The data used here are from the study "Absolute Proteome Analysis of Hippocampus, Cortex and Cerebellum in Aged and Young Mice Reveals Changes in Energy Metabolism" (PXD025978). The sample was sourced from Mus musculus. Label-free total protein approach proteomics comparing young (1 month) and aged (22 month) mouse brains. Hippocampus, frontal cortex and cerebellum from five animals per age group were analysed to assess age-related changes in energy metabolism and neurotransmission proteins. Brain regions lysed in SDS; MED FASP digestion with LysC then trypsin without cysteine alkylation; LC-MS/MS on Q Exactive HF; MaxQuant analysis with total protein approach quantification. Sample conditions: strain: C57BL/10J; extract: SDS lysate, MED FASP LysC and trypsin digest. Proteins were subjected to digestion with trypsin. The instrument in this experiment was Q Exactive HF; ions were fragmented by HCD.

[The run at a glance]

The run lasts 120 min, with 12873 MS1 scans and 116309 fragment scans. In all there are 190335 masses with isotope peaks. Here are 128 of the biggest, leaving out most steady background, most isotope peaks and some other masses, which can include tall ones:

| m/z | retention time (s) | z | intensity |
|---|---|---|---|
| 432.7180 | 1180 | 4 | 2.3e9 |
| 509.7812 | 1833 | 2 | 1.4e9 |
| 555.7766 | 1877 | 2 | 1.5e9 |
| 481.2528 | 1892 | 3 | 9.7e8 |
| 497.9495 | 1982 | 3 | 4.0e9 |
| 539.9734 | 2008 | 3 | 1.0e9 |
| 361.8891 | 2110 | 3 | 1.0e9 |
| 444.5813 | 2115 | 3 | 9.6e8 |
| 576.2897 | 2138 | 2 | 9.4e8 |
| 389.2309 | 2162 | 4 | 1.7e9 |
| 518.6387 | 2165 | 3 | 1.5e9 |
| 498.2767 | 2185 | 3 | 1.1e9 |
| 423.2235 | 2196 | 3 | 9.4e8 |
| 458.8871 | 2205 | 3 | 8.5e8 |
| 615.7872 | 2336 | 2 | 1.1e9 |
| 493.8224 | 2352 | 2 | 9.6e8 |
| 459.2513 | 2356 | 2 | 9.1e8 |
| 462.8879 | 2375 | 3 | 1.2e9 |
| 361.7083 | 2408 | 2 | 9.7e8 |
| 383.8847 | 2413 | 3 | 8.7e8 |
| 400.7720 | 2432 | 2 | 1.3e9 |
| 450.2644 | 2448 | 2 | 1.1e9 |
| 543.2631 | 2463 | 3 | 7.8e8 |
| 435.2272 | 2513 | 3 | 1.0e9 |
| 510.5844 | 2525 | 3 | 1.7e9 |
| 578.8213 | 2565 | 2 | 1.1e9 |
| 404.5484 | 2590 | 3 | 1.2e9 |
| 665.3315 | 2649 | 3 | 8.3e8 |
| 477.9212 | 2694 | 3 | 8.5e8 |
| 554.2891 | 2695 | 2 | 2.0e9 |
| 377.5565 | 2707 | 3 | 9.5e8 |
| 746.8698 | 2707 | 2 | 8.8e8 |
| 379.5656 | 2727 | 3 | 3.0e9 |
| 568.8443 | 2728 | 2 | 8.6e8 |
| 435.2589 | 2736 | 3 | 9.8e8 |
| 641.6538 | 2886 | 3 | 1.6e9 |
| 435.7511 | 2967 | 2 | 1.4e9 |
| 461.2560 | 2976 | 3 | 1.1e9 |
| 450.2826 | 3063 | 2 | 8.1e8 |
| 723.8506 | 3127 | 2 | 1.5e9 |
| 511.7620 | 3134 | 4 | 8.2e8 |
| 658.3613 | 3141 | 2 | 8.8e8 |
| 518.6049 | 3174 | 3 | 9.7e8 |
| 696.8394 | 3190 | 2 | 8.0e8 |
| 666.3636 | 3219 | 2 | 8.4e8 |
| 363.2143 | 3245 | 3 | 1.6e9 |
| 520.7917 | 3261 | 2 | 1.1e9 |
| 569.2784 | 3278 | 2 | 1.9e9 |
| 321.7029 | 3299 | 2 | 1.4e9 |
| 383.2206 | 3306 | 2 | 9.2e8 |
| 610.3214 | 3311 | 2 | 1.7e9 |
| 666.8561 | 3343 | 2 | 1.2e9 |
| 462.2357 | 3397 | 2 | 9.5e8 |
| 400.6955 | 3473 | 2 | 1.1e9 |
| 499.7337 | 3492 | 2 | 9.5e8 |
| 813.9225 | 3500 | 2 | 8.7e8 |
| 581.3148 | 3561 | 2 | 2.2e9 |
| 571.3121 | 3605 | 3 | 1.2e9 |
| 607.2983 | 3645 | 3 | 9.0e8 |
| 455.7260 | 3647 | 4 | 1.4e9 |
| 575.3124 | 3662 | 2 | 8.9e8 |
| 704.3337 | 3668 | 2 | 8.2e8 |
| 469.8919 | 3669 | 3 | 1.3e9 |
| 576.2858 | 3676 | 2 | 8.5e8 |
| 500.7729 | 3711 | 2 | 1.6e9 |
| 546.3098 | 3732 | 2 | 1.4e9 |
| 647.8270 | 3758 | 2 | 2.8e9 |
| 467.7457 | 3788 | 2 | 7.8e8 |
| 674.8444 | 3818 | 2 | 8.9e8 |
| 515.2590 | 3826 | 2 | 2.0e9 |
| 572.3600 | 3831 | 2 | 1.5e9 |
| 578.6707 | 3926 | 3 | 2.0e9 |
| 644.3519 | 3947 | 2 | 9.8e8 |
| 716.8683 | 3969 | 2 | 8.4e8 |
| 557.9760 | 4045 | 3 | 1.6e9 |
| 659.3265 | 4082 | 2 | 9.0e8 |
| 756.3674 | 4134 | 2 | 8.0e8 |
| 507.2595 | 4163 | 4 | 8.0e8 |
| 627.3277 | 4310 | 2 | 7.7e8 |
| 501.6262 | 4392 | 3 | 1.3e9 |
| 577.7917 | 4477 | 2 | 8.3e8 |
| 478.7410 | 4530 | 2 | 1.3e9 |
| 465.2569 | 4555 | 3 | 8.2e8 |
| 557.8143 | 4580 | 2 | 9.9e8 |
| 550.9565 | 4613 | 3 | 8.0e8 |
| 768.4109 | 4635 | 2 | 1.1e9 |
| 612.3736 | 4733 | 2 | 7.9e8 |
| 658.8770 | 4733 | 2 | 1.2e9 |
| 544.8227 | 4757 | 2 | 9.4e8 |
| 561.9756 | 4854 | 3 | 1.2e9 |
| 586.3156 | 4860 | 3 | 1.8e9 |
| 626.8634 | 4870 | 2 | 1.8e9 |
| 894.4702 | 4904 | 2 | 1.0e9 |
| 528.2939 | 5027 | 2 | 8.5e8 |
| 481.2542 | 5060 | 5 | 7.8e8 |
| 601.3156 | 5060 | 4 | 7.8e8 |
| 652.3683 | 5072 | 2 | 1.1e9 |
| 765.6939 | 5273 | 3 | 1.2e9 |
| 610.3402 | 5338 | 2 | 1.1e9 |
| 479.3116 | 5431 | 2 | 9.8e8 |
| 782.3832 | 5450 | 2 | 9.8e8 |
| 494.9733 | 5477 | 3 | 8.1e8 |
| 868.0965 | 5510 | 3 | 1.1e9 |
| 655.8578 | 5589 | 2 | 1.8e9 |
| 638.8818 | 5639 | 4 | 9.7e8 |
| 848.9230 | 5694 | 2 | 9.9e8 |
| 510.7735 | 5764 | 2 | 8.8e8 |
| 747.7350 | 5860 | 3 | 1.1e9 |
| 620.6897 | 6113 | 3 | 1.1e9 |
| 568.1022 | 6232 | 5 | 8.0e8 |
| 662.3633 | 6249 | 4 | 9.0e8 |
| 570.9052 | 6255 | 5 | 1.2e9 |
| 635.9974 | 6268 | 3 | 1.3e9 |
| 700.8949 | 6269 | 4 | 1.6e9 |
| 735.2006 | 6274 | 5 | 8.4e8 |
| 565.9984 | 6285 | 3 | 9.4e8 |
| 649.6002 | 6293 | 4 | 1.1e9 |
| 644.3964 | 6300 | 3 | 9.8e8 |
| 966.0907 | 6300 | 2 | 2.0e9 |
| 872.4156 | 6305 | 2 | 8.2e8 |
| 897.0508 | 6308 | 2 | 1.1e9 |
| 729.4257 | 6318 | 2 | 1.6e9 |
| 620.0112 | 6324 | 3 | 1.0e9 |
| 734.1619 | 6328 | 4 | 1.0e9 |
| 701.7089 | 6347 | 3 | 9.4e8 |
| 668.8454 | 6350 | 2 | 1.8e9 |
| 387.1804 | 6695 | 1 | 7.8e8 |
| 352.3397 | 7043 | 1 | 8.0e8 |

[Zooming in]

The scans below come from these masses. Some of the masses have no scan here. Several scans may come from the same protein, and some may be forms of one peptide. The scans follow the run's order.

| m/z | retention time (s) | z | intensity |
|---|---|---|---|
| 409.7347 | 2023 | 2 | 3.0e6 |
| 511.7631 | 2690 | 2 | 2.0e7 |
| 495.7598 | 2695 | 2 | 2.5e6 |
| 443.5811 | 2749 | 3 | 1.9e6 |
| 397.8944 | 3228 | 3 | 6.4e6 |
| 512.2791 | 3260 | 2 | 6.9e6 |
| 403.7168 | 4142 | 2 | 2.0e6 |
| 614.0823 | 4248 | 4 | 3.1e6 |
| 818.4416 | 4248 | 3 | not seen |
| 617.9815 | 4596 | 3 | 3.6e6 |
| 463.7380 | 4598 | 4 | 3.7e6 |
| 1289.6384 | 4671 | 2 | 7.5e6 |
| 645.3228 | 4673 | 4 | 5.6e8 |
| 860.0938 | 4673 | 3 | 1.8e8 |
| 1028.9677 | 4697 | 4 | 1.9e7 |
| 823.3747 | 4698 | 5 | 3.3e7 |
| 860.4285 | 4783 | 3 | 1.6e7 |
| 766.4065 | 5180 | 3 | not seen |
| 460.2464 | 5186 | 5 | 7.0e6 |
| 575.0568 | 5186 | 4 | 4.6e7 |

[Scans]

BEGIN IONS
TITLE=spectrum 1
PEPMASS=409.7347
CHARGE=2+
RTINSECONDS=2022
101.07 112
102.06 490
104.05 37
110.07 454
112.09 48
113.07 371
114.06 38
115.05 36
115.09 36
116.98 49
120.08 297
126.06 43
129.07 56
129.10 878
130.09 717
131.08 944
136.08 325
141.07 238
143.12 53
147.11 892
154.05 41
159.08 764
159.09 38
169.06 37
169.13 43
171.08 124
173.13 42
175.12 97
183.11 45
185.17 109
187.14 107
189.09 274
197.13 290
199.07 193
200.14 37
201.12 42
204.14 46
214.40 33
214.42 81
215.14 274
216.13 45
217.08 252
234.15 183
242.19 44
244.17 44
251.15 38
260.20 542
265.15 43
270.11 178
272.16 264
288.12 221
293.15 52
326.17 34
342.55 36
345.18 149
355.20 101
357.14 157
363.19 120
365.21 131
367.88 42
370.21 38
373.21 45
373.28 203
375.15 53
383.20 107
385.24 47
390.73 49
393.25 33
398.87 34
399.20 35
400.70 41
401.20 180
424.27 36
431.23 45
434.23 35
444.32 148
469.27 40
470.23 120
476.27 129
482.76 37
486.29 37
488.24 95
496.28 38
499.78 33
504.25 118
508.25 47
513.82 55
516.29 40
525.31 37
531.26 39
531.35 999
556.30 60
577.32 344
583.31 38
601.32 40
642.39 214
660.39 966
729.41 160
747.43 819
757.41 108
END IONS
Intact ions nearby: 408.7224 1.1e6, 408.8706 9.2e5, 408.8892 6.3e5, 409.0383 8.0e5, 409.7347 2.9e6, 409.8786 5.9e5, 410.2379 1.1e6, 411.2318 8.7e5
What each peak is: 147.11 (y1), 260.20 (y2), 373.28 (y3), 444.32 (y4), 531.35 (y5), 660.39 (y6), 747.43 (y7), 159.08 (b2), 288.12 (b3), 375.15 (b4), 129.10 (y1-H2O), 130.09 (y1-NH3), 242.19 (y2-H2O), 642.39 (y6-H2O), 729.41 (y7-H2O), 365.21 (y7-H2O++), 141.07 (b2-H2O), 270.11 (b3-H2O), 357.14 (b4-H2O), 131.08 (a2), 189.09 (int SE-CO), 199.07 (int SE-H2O), 217.08 (int SE), 272.16 (int SAL), 385.24 (int SALL), 401.20 (int ESAL), 102.06 (imm E)
Candidate: ASESALLK (99%)

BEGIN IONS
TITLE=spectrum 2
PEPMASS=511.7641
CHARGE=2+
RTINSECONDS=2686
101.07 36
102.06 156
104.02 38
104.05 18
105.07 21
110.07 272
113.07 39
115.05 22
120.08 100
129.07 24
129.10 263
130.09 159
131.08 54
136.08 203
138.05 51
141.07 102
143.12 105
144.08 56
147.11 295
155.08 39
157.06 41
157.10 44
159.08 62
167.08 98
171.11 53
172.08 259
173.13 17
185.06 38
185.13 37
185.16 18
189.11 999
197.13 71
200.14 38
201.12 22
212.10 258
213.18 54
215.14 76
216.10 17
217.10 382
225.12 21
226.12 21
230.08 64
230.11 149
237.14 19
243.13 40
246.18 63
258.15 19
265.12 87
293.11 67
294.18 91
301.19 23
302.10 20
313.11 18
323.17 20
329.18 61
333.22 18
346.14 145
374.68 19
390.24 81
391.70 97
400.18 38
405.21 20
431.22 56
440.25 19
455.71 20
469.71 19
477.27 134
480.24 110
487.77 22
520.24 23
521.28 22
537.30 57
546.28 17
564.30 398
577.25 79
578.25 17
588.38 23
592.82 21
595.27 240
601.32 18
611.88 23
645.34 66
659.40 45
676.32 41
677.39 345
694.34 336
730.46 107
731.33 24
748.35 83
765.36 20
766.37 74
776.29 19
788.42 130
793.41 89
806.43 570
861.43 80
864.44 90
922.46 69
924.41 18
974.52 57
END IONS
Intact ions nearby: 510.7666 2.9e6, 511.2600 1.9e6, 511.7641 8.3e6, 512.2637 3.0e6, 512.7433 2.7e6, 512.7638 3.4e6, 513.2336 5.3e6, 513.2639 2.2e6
What each peak is: 147.11 (y1), 246.18 (y2), 333.22 (y3), 390.24 (y4), 477.27 (y5), 564.30 (y6), 677.39 (y7), 806.43 (y8), 217.10 (b2), 346.14 (b3), 129.10 (y1-H2O), 130.09 (y1-NH3), 546.28 (y6-H2O), 788.42 (y8-H2O), 189.11 (a2), 102.06 (imm E)
Candidate: CIELSSGSVK (99%)

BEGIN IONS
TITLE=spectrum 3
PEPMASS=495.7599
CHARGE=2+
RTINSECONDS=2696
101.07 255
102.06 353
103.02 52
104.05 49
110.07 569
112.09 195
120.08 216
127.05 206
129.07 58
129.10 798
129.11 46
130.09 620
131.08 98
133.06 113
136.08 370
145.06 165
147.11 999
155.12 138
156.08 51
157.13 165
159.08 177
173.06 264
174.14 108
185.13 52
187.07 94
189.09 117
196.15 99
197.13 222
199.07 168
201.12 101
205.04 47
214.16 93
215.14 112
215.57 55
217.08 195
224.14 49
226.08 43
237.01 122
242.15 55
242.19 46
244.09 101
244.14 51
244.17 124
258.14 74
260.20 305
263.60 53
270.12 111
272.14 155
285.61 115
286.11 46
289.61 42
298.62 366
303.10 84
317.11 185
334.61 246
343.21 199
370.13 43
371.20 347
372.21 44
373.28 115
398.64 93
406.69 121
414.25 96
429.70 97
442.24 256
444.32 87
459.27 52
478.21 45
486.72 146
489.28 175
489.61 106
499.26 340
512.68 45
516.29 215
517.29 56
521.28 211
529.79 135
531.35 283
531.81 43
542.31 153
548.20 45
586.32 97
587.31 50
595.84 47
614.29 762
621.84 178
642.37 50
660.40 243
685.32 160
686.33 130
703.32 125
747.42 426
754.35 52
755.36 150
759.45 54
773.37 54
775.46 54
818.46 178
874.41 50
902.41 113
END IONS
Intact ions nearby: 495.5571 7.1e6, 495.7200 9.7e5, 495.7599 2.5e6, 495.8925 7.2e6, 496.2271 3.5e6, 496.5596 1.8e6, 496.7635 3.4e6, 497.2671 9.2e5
Relative to scan 1, the neutral mass is about 172.05 Da heavier. Recurring here: that scan's y1, y2, y3, y4, y5, y6 and y7.
What each peak is: 147.11 (y1), 260.20 (y2), 373.28 (y3), 444.32 (y4), 531.35 (y5), 660.40 (y6), 747.42 (y7), 818.46 (y8), 173.06 (b2), 244.09 (b3), 129.10 (y1-H2O), 130.09 (y1-NH3), 242.19 (y2-H2O), 226.08 (b3-H2O), 145.06 (a2), 102.06 (imm E)
Candidate: GDASESALLK (99%)

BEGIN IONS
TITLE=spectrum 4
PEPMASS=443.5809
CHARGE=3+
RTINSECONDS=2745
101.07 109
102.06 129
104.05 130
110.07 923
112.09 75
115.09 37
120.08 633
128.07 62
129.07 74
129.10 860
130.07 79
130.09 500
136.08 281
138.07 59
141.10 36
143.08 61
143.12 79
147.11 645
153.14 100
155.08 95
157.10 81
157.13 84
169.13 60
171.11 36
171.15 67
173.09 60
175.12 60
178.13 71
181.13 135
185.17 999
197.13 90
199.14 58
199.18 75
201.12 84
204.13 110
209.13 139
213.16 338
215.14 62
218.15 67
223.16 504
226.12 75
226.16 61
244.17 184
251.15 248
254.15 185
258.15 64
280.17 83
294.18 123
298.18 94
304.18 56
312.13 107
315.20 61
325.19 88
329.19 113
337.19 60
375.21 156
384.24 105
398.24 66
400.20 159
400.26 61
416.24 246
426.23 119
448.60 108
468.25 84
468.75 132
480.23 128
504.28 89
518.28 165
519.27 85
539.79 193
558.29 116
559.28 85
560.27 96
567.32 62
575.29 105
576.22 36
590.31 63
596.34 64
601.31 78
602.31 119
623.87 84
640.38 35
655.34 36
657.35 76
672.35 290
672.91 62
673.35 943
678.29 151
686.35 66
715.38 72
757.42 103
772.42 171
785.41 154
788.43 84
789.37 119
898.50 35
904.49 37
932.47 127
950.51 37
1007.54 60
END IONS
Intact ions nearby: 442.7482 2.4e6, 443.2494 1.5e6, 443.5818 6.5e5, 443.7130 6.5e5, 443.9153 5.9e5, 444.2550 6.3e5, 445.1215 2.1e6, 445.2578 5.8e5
What each peak is: 147.11 (y1), 294.18 (y2), 197.13 (y3++), 1007.54 (y9), 504.28 (y9++), 539.79 (y10++), 596.34 (y11++), 251.15 (b2), 468.75 (b9++), 518.28 (b10++), 129.10 (y1-H2O), 130.09 (y1-NH3), 304.18 (b3-H2O), 223.16 (a2), 110.07 (imm H), 112.09 (imm R-NH3), 120.08 (imm F)
Candidate: HIAGLCNRAVFK (98%)

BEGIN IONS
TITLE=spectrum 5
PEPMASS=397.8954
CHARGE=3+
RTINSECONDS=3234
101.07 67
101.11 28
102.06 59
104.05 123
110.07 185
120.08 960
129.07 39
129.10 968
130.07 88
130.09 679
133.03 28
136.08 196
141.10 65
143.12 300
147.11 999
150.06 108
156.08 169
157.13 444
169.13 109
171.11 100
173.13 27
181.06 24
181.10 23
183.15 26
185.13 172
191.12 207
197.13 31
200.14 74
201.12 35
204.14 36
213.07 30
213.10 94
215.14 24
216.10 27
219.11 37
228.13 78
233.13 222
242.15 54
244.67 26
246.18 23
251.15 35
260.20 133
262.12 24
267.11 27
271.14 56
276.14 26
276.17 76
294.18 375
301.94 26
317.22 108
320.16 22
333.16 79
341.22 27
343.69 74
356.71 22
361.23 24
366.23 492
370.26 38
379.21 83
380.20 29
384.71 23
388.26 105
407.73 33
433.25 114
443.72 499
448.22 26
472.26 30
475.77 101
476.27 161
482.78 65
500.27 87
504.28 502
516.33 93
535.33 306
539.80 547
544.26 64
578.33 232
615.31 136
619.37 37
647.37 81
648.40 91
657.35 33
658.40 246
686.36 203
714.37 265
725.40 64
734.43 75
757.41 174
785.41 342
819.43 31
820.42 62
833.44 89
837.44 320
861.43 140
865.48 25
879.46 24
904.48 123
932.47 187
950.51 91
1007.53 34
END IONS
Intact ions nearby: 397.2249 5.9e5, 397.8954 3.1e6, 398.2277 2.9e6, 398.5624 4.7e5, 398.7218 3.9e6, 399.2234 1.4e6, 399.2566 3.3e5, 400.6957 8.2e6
Relative to scan 4, this peptide measures about 137.06 Da lighter. Shared peaks include scan 4's y1, y2, y3++, y9++ and y10++.
What each peak is: 147.11 (y1), 294.18 (y2), 197.13 (y3++), 734.43 (y6), 837.44 (y7), 475.77 (y8++), 504.28 (y9++), 539.80 (y10++), 185.13 (b2), 242.15 (b3), 129.10 (y1-H2O), 130.09 (y1-NH3), 276.17 (y2-H2O), 820.42 (y7-NH3), 157.13 (a2), 101.11 (imm K), 120.08 (imm F)
Candidate: IAGLCNRAVFK (99%)

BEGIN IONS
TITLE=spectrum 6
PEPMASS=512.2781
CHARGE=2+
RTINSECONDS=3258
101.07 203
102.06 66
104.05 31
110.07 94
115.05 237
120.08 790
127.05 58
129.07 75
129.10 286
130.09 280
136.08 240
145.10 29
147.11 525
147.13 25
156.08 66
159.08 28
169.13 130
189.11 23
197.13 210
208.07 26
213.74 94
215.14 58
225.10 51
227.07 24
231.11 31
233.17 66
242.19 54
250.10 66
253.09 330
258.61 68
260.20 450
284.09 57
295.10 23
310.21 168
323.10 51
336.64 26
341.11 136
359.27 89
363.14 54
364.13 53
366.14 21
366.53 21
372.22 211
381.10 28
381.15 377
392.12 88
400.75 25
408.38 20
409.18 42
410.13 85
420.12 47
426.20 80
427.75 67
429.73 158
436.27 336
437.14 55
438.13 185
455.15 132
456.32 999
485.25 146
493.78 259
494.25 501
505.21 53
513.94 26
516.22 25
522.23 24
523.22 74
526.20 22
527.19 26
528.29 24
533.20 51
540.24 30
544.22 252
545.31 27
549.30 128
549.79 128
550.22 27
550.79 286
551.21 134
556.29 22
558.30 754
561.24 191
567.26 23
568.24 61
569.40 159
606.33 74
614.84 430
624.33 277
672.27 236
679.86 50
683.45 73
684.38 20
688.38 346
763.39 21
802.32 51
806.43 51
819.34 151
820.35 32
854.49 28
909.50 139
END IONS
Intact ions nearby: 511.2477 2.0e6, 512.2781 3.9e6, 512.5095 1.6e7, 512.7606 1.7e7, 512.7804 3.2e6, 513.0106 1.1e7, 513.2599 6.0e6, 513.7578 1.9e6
What each peak is: 147.11 (y1), 260.20 (y2), 359.27 (y3), 456.32 (y4), 569.40 (y5), 683.45 (y6), 909.50 (y8), 115.05 (b2), 341.11 (b4), 455.15 (b5), 568.24 (b6), 129.10 (y1-H2O), 130.09 (y1-NH3), 242.19 (y2-H2O), 208.07 (b3-H2O), 323.10 (b4-H2O), 437.14 (b5-H2O), 438.13 (b5-NH3), 551.21 (b6-NH3), 540.24 (a6), 284.09 (int GQ[Ammonia-loss]D), 310.21 (int IPV)
Candidate: GGQ[Ammonia-loss]DNIPVLK (70%)

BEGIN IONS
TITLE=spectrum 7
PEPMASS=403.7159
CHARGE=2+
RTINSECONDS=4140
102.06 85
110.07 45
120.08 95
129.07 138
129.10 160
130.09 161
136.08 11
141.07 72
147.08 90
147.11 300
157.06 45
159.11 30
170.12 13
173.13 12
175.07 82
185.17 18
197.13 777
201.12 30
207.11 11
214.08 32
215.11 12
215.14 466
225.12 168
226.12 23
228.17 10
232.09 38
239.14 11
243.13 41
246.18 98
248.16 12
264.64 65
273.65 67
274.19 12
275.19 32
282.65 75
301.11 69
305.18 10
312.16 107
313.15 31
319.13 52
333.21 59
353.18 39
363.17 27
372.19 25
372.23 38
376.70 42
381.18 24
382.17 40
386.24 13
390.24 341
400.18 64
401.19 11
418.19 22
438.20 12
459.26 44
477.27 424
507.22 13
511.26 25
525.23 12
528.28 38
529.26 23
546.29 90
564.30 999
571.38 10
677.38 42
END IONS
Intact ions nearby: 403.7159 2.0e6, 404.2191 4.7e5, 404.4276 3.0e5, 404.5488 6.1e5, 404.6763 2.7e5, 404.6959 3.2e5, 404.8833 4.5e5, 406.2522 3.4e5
Compared with scan 2, this peptide measures about 216.10 Da lighter. Shared peaks include scan 2's y1, y2, y3, y4, y5, y6 and y7.
What each peak is: 147.11 (y1), 246.18 (y2), 333.21 (y3), 390.24 (y4), 477.27 (y5), 239.14 (y5++), 564.30 (y6), 282.65 (y6++), 677.38 (y7), 243.13 (b2), 129.10 (y1-H2O), 130.09 (y1-NH3), 228.17 (y2-H2O), 459.26 (y5-H2O), 546.29 (y6-H2O), 273.65 (y6-H2O++), 225.12 (b2-H2O), 312.16 (b3-H2O), 102.06 (a1), 215.14 (a2), 147.08 (int SS-CO), 157.06 (int SS-H2O), 173.13 (int LS-CO), 175.07 (int SS), 201.12 (int LS), 214.08 (int SSG-H2O), 232.09 (int SSG), 319.13 (int SSGS)
Candidate: ELSSGSVK (99%)

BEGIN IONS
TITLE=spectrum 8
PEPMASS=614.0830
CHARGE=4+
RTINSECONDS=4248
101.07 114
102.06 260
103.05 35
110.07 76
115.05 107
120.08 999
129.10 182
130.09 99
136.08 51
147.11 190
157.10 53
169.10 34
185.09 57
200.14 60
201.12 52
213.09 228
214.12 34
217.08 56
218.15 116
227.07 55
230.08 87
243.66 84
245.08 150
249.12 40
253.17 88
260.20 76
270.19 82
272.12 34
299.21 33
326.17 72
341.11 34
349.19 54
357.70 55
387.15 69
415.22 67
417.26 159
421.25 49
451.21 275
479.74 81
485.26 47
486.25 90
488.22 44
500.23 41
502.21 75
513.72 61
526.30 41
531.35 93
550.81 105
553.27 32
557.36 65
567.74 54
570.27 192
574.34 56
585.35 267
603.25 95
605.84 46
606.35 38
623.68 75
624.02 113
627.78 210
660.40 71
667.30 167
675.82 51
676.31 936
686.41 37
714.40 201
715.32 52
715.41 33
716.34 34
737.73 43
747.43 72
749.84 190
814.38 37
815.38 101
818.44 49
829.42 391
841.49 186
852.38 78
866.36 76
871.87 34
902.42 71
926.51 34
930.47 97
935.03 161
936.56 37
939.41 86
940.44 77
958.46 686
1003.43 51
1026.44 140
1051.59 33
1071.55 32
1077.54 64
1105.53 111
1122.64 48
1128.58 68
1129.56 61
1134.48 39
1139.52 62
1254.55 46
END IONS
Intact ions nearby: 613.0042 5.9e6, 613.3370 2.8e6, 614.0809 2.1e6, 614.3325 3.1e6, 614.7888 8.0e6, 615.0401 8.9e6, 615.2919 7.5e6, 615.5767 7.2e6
Against scan 3, this peptide measures about 1462.80 Da heavier. Shared peaks include scan 3's y1, y2, y5, y6 and y7.
What each peak is: 147.11 (y1), 260.20 (y2), 531.35 (y5), 660.40 (y6), 747.43 (y7), 935.03 (y18++), 623.68 (y18+++), 737.73 (y21+++), 115.05 (b2), 129.10 (y1-H2O), 130.09 (y1-NH3), 926.51 (y18-NH3++), 341.11 (b4-NH3), 818.44 (precursor+++), 101.07 (imm Q), 102.06 (imm E), 624.02 (y18+++ M+1)
Candidate: GGQDNIPVLKRDVAGDASESALLK (90%)
Another precursor seems to contribute: LRFPAEDEFPDLSSHNNHMAK, 4+, precursor 614.54. Ions: 218.15 (y2), 270.19 (b2), 349.19 (y3), 417.26 (b3), 486.25 (y4), 585.35 (b5), 714.40 (b6), 829.42 (b7), 958.46 (b8), 1105.53 (b9)

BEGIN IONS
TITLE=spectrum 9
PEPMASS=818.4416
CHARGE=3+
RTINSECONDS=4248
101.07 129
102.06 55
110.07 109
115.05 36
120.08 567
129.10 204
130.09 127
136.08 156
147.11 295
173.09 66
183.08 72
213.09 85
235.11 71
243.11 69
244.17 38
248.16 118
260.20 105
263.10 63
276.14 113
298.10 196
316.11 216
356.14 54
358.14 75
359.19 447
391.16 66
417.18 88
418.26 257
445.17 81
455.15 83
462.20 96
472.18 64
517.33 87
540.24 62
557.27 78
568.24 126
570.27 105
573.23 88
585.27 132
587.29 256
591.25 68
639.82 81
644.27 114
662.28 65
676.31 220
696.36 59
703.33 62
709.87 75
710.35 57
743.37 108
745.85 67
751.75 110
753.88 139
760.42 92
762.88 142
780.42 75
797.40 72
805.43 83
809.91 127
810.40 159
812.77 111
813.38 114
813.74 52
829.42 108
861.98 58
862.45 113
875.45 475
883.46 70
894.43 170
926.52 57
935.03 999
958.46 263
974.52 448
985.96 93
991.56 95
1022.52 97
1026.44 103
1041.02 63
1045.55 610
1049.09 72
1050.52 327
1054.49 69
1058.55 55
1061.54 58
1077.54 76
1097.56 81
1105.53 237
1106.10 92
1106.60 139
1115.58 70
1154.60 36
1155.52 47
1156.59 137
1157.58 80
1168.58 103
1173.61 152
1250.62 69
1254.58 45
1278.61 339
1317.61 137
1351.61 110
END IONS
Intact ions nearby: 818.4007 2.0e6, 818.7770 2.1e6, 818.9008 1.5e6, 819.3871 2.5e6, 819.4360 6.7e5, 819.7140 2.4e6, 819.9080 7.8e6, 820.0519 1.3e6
Same neutral mass as scan 8, at another charge and at about the same time. Shared peaks include that scan's b2, y1, y2 and y18++.
What each peak is: 147.11 (y1), 260.20 (y2), 1061.54 (y11), 780.42 (y15++), 935.03 (y18++), 991.56 (y19++), 1106.10 (y21++), 115.05 (b2), 243.11 (b3), 358.14 (b4), 472.18 (b5), 585.27 (b6), 1041.02 (b21++), 1097.56 (b22++), 129.10 (y1-H2O), 130.09 (y1-NH3), 926.52 (y18-NH3++), 455.15 (b5-NH3), 568.24 (b6-NH3), 809.91 (b16-NH3++), 557.27 (a6), 812.77 (precursor-NH3+++), 101.07 (imm Q), 102.06 (imm E), 810.40 (b16-NH3++ M+1), 1106.60 (y21++ M+1)
Candidate: GGQDNIPVLKRDVAGDASESALLK (90%)

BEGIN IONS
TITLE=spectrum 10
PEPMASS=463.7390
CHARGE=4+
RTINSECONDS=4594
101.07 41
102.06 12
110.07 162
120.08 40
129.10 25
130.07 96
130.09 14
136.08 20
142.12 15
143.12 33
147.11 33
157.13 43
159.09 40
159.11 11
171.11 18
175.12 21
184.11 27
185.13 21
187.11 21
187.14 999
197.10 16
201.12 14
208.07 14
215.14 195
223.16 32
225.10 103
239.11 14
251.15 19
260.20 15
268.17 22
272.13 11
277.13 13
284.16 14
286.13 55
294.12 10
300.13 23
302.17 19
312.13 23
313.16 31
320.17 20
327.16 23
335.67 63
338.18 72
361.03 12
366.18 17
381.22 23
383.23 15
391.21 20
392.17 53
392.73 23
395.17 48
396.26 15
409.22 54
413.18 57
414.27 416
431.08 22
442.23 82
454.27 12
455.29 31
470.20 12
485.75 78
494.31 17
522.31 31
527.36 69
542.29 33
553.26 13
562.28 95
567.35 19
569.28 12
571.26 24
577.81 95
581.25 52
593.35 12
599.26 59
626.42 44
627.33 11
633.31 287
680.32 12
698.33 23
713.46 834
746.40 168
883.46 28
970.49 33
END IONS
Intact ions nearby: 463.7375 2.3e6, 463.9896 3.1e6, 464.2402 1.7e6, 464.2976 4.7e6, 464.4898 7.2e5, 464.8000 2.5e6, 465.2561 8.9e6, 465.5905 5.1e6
What each peak is: 175.12 (y1), 392.17 (y3), 562.28 (y5), 633.31 (y6), 746.40 (y7), 883.46 (y8), 442.23 (y8++), 970.49 (y9), 485.75 (y9++), 542.29 (y10++), 577.81 (y11++), 312.13 (b3), 413.18 (b4), 599.26 (b5), 300.13 (b5++), 698.33 (b6), 272.13 (y2-NH3), 294.12 (b3-H2O), 395.17 (b4-H2O), 581.25 (b5-H2O), 680.32 (b6-H2O), 571.26 (a5), 320.17 (int LSH-H2O), 338.18 (int LSH), 409.22 (int ALSH), 110.07 (imm H), 159.09 (imm W)
Candidate: SSHTWVALSHIAGLCNR (99%)
Another precursor seems to contribute: TISVIPGLK, 2+, precursor 464.30. Ions: 147.11 (y1), 215.14 (b2), 260.20 (y2), 302.17 (b3), 414.27 (y4), 527.36 (y5), 626.42 (y6), 713.46 (y7)

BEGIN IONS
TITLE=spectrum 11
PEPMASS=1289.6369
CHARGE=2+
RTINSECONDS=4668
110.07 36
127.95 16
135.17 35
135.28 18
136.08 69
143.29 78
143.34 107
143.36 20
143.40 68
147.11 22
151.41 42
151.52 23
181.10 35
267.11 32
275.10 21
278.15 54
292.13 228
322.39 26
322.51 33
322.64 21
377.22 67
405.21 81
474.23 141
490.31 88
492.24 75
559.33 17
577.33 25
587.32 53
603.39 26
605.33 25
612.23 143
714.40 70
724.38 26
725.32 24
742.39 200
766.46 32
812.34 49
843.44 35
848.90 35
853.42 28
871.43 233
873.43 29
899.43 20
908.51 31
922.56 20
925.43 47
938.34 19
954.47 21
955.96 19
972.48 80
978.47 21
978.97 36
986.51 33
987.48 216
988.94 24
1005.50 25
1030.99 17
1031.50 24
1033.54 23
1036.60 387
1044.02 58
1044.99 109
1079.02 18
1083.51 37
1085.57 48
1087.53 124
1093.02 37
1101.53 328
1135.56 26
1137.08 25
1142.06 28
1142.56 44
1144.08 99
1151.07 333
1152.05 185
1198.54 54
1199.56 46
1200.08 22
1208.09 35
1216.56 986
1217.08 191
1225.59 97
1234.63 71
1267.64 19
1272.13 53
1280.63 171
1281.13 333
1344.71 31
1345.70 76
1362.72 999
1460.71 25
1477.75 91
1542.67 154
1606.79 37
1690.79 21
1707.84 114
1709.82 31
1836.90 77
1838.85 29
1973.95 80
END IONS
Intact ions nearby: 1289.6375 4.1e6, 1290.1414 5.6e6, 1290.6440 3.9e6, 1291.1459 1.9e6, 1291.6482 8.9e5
What each peak is: 147.11 (y1), 278.15 (y2), 377.22 (y3), 490.31 (y4), 603.39 (y5), 766.46 (y6), 922.56 (y7), 1036.60 (y8), 1362.72 (y11), 1477.75 (y12), 1606.79 (y13), 1707.84 (y14), 1836.90 (y15), 1973.95 (y16), 987.48 (y16++), 1044.02 (y17++), 1087.53 (y18++), 1144.08 (y19++), 1208.09 (y20++), 292.13 (b2), 405.21 (b3), 492.24 (b4), 605.33 (b5), 742.39 (b6), 871.43 (b7), 972.48 (b8), 1101.53 (b9), 1216.56 (b10), 1542.67 (b13), 1044.99 (b17++), 1151.07 (b19++), 1344.71 (y11-H2O), 1345.70 (y11-NH3), 1460.71 (y12-NH3), 1690.79 (y14-NH3), 978.47 (y16-H2O++), 978.97 (y16-NH3++), 1079.02 (y18-NH3++), 1135.56 (y19-NH3++), 275.10 (b2-NH3), 474.23 (b4-H2O), 587.32 (b5-H2O), 724.38 (b6-H2O), 853.42 (b7-H2O), 954.47 (b8-H2O), 1083.51 (b9-H2O), 1198.54 (b10-H2O), 1093.02 (b18-NH3++), 1142.06 (b19-H2O++), 1142.56 (b19-NH3++), 577.33 (a5), 714.40 (a6), 843.44 (a7), 1280.63 (precursor-H2O++), 1281.13 (precursor-NH3++), 267.11 (int HE), 110.07 (imm H), 136.08 (imm Y)
Candidate: YQLSIHETEDPNDNRYLLVMK (99%)

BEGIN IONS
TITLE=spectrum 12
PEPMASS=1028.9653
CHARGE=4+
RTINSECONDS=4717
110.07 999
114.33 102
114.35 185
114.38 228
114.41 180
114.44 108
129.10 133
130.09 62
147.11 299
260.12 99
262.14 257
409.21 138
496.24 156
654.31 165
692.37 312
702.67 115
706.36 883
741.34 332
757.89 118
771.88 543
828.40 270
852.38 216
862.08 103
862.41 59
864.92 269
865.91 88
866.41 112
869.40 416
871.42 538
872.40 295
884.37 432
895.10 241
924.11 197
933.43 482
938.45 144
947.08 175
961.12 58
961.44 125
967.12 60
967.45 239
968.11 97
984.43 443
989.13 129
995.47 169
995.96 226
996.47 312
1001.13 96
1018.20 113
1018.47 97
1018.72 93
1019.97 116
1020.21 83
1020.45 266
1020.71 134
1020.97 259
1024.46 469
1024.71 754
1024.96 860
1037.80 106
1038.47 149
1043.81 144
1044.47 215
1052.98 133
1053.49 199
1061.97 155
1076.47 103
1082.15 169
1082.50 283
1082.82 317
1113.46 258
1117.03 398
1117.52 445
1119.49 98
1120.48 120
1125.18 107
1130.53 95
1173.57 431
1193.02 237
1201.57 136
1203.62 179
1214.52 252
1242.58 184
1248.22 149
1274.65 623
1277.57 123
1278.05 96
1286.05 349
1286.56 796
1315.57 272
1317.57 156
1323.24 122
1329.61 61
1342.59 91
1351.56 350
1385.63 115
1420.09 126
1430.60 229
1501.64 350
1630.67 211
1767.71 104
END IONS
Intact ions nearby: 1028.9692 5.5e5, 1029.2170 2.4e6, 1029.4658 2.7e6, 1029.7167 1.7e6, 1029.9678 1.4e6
What each peak is: 147.11 (y1), 262.14 (y2), 409.21 (y3), 496.24 (y4), 654.31 (y6), 741.34 (y7), 869.40 (y8), 984.43 (y9), 1113.46 (y10), 1214.52 (y11), 1315.57 (y12), 1430.60 (y13), 1501.64 (y14), 1630.67 (y15), 1767.71 (y16), 884.37 (y16++), 1061.97 (y19++), 1119.49 (y20++), 1193.02 (y21++), 1286.05 (y22++), 1351.56 (y23++), 1420.09 (y24++), 947.08 (y24+++), 260.12 (b3), 1203.62 (b11), 1274.65 (b12), 706.36 (b13++), 771.88 (b14++), 864.92 (b15++), 938.45 (b16++), 995.96 (b17++), 1052.98 (b18++), 1117.03 (b19++), 1173.57 (b20++), 828.40 (b21+++), 871.42 (b22+++), 895.10 (b23+++), 933.43 (b24+++), 967.12 (b25+++), 1043.81 (b27+++), 1082.15 (b28+++), 129.10 (y1-H2O), 130.09 (y1-NH3), 852.38 (y8-NH3), 1342.59 (y23-H2O++), 1044.47 (b18-NH3++), 1024.46 (precursor-H2O++++), 1024.71 (precursor-NH3++++), 110.07 (imm H), 996.47 (b17++ M+1), 1024.96 (precursor-NH3++++ M+1), 1286.56 (y22++ M+1)
Candidate: TGTLTQNRMTVAHMWFDNQIHEADTTEDQSGTSFDK (99%)

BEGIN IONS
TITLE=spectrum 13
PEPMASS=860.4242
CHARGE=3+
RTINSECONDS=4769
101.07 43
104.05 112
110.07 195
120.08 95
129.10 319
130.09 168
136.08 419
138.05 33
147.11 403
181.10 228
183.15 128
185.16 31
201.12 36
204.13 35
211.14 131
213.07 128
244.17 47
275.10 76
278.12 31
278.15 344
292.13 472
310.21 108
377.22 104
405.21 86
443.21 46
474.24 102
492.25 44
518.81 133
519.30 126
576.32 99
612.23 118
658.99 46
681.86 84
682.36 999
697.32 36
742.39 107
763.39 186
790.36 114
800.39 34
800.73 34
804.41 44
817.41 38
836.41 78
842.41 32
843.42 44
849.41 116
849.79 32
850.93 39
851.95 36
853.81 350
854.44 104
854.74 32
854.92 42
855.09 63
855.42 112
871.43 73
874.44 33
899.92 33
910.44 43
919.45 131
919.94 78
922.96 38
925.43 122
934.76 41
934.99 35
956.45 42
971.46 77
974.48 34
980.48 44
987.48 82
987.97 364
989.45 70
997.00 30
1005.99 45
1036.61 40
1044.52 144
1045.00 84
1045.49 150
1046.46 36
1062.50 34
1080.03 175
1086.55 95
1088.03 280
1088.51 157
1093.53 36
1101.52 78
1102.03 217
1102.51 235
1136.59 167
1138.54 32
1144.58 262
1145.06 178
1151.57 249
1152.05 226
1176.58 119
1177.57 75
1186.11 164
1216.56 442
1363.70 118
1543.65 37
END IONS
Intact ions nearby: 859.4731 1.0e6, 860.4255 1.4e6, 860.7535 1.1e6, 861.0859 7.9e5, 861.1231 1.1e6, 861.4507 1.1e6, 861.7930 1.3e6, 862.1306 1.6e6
Compared with scan 11, the neutral mass is about 0.99 Da heavier. Shared peaks include scan 11's b6, b7, b9, b10, y1, y2, y3 and y8. Shifted by that mass, divided by the ion's charge: scan 11's b13 to 1543.65, b17++ to 1045.49, b19++ to 1151.57, y11 to 1363.70, y16++ to 987.97.
What each peak is: 147.11 (y1), 278.15 (y2), 377.22 (y3), 1036.61 (y8), 518.81 (y8++), 576.32 (y9++), 1363.70 (y11), 682.36 (y11++), 854.92 (y14++), 919.45 (y15++), 987.97 (y16++), 1044.52 (y17++), 1088.03 (y18++), 1144.58 (y19++), 763.39 (y19+++), 292.13 (b2), 405.21 (b3), 492.25 (b4), 742.39 (b6), 871.43 (b7), 1101.52 (b9), 1216.56 (b10), 1543.65 (b13), 1045.49 (b17++), 1102.03 (b18++), 1151.57 (b19++), 129.10 (y1-H2O), 130.09 (y1-NH3), 910.44 (y15-H2O++), 275.10 (b2-NH3), 474.24 (b4-H2O), 854.74 (precursor-NH3+++), 201.12 (int LS), 101.07 (imm Q), 104.05 (imm M), 110.07 (imm H), 136.08 (imm Y)
Candidate: YQLSIHETEDPN[Deamidated]DNRYLLVMK (95%)

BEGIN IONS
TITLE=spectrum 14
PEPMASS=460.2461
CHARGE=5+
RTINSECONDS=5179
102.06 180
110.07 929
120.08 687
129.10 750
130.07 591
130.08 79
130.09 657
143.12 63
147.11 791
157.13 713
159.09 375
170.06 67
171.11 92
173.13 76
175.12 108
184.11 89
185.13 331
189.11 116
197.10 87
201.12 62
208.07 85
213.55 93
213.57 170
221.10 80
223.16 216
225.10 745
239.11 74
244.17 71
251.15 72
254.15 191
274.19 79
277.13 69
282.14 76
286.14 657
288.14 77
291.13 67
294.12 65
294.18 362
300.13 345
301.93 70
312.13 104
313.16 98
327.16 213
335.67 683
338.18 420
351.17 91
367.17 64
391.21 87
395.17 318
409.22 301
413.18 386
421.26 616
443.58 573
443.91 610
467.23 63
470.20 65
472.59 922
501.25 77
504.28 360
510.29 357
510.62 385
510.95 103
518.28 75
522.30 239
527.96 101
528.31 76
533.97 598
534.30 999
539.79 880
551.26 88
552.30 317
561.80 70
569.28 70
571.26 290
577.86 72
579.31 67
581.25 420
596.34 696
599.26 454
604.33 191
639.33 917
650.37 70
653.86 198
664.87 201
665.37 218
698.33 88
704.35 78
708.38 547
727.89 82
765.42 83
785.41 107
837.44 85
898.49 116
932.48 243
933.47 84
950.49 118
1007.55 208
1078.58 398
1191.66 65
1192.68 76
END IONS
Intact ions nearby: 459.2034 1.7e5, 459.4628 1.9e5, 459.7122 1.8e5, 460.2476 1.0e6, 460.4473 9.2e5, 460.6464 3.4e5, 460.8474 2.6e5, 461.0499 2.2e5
Relative to scan 10, the neutral mass is about 445.27 Da heavier. The peaks in common include scan 10's b3, b4, b5 and b5++. Moved by the same mass, divided by the ion's charge: that scan's y3 to 837.44 (y7 here), y5 to 1007.55 (y9 here), y6 to 1078.58 (y10 here), y7 to 1191.66 (y11 here), y8++ to 664.87 (y12++ here).
What each peak is: 147.11 (y1), 294.18 (y2), 837.44 (y7), 1007.55 (y9), 504.28 (y9++), 1078.58 (y10), 539.79 (y10++), 1191.66 (y11), 596.34 (y11++), 664.87 (y12++), 443.58 (y12+++), 708.38 (y13++), 472.59 (y13+++), 510.29 (y14+++), 533.97 (y15+++), 312.13 (b3), 413.18 (b4), 599.26 (b5), 300.13 (b5++), 129.10 (y1-H2O), 130.09 (y1-NH3), 294.12 (b3-H2O), 395.17 (b4-H2O), 581.25 (b5-H2O), 291.13 (b5-H2O++), 571.26 (a5), 143.12 (int VA-CO), 157.13 (int AL-CO), 171.11 (int VA), 173.13 (int LS-CO), 185.13 (int AL), 197.10 (int SH-CO), 201.12 (int LS), 221.10 (int HT-H2O), 223.16 (int HI-CO), 225.10 (int SH), 239.11 (int HT), 251.15 (int HI), 288.14 (int TW), 338.18 (int LSH), 409.22 (int ALSH), 110.07 (imm H), 120.08 (imm F), 159.09 (imm W), 443.91 (y12+++ M+1), 510.62 (y14+++ M+1), 534.30 (y15+++ M+1)
Candidate: SSHTWVALSHIAGLCNRAVFK (98%)

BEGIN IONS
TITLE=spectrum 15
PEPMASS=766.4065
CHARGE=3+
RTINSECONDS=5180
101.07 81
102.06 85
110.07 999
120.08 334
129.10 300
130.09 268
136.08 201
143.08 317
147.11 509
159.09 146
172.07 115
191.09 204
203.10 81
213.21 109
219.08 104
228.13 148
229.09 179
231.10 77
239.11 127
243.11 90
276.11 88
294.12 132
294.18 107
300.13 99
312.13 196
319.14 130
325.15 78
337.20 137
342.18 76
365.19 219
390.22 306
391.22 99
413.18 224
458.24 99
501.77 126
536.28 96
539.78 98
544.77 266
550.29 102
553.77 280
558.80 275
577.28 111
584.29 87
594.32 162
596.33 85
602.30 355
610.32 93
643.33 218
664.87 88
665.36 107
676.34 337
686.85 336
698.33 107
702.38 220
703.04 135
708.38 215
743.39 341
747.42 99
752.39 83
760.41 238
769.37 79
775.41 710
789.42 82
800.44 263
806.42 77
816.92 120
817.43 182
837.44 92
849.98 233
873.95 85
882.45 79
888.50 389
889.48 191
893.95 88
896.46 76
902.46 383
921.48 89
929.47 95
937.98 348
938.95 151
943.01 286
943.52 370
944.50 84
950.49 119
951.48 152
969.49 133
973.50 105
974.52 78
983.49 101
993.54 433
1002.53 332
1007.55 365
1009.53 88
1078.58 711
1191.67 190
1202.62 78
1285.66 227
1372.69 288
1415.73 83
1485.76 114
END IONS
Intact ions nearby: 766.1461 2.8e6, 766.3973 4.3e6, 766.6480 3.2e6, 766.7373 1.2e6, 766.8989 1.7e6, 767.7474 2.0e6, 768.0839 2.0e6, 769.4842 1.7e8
The same neutral mass as scan 14, in a different charge state and at about the same time. Shared peaks include scan 14's y2, y7, y9, y10, y11, y11++, y12++ and y13++.
What each peak is: 147.11 (y1), 294.18 (y2), 837.44 (y7), 1007.55 (y9), 1078.58 (y10), 1191.67 (y11), 596.33 (y11++), 664.87 (y12++), 1415.73 (y13), 708.38 (y13++), 800.44 (y15++), 849.98 (y16++), 943.01 (y17++), 993.54 (y18++), 312.13 (b3), 413.18 (b4), 300.13 (b5++), 698.33 (b6), 769.37 (b7), 882.45 (b8), 969.49 (b9), 553.77 (b10++), 610.32 (b11++), 1002.53 (b19++), 129.10 (y1-H2O), 130.09 (y1-NH3), 294.12 (b3-H2O), 951.48 (b9-H2O), 544.77 (b10-H2O++), 760.41 (precursor-H2O+++), 239.11 (int HT), 458.24 (int TWVA), 110.07 (imm H), 120.08 (imm F), 159.09 (imm W), 943.52 (y17++ M+1)
Candidate: SSHTWVALSHIAGLCNRAVFK (99%)

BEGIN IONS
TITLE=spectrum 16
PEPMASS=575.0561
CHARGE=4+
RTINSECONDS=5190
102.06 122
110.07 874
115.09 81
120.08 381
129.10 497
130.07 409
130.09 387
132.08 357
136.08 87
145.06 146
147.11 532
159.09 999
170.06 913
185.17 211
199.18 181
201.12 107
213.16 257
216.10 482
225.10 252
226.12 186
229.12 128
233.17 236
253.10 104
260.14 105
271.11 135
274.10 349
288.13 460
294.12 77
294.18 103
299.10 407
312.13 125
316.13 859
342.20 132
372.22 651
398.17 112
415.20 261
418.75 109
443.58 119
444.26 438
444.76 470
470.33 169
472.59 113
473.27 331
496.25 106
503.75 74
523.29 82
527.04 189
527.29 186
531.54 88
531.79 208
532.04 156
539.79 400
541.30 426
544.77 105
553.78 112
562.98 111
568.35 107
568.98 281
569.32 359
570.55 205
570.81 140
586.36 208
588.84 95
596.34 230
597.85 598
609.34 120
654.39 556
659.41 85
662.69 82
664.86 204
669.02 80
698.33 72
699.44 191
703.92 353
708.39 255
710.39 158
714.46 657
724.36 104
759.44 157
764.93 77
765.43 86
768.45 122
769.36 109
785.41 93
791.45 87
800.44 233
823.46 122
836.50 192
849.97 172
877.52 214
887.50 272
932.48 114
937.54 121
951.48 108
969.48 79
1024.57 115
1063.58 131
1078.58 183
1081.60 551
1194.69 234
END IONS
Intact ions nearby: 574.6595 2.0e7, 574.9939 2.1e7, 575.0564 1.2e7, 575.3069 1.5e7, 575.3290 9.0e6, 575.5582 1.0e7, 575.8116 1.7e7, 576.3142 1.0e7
The same neutral mass as scan 14, in a different charge state and at about the same time. The peaks in common include scan 14's y2, y10, y10++, y11++, y12++, y12+++, y13++ and y13+++.
What each peak is: 147.11 (y1), 294.18 (y2), 1078.58 (y10), 539.79 (y10++), 596.34 (y11++), 664.86 (y12++), 443.58 (y12+++), 708.39 (y13++), 472.59 (y13+++), 764.93 (y14++), 800.44 (y15++), 849.97 (y16++), 662.69 (y18+++), 531.54 (y19++++), 312.13 (b3), 698.33 (b6), 769.36 (b7), 969.48 (b9), 553.78 (b10++), 129.10 (y1-H2O), 130.09 (y1-NH3), 791.45 (y15-H2O++), 294.12 (b3-H2O), 951.48 (b9-H2O), 544.77 (b10-H2O++), 570.55 (precursor-H2O++++), 570.81 (precursor-NH3++++), 110.07 (imm H), 120.08 (imm F), 159.09 (imm W), 531.79 (y19++++ M+1), 532.04 (y19++++ M+2), 765.43 (y14++ M+1)
Candidate: SSHTWVALSHIAGLCNRAVFK (99%)
Another precursor seems to contribute: WEVLIGSTHILTPQK, 3+, precursor 574.66. Ions: 316.13 (b2), 372.22 (y3), 415.20 (b3), 473.27 (y4), 586.36 (y5), 699.44 (y6), 836.50 (y7), 937.54 (y8), 1024.57 (y9), 1081.60 (y10), 1194.69 (y11)

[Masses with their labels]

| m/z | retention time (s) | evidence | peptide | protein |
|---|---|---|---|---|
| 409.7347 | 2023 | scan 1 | ASESALLK | Atp1a3 (or a close relative) |
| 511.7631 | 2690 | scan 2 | CIELSSGSVK | Atp1a3 |
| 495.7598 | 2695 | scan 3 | GDASESALLK | Atp1a3 (or a close relative) |
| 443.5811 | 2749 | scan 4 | HIAGLCNRAVFK | Atp1a3 |
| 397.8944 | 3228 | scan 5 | IAGLCNRAVFK | Atp1a3 (or a close relative) |
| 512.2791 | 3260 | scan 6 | GGQ[Ammonia-loss]DNIPVLK (uncertain) | Atp1a3, if the peptide is right |
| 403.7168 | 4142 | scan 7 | ELSSGSVK | Atp1a3 |
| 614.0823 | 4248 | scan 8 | GGQDNIPVLKRDVAGDASESALLK | Atp1a3 |
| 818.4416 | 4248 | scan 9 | GGQDNIPVLKRDVAGDASESALLK | Atp1a3 |
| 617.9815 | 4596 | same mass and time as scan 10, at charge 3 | SSHTWVALSHIAGLCNR | Atp1a3 |
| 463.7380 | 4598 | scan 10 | SSHTWVALSHIAGLCNR | Atp1a3 |
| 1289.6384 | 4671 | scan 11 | YQLSIHETEDPNDNRYLLVMK | Atp1a3 |
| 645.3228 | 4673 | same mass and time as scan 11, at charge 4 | YQLSIHETEDPNDNRYLLVMK | Atp1a3 |
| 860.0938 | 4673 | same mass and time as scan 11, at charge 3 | YQLSIHETEDPNDNRYLLVMK | Atp1a3 |
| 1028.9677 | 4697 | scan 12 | TGTLTQNRMTVAHMWFDNQIHEADTTEDQSGTSFDK | Atp1a3 |
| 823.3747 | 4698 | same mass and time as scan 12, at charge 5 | TGTLTQNRMTVAHMWFDNQIHEADTTEDQSGTSFDK | Atp1a3 |
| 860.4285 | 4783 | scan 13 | YQLSIHETEDPN[Deamidated]DNRYLLVMK | Atp1a3 |
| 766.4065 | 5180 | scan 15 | SSHTWVALSHIAGLCNRAVFK | Atp1a3 |
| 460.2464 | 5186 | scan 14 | SSHTWVALSHIAGLCNRAVFK | Atp1a3 |
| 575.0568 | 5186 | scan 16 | SSHTWVALSHIAGLCNRAVFK | Atp1a3 |

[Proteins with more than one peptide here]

- Scans 1, 2, 3, 4, 5, 7, 8, 9, 10, 11, 12, 13, 14, 15 and 16: 11 peptides of Sodium/potassium-transporting ATPase subunit alpha-3 (Atp1a3, Q6PIC6). These scans cover residues 368-458 and 478-498 of its 1013 residues. 3 of the peptides could also come from a close relative. Scan 6 may belong here too.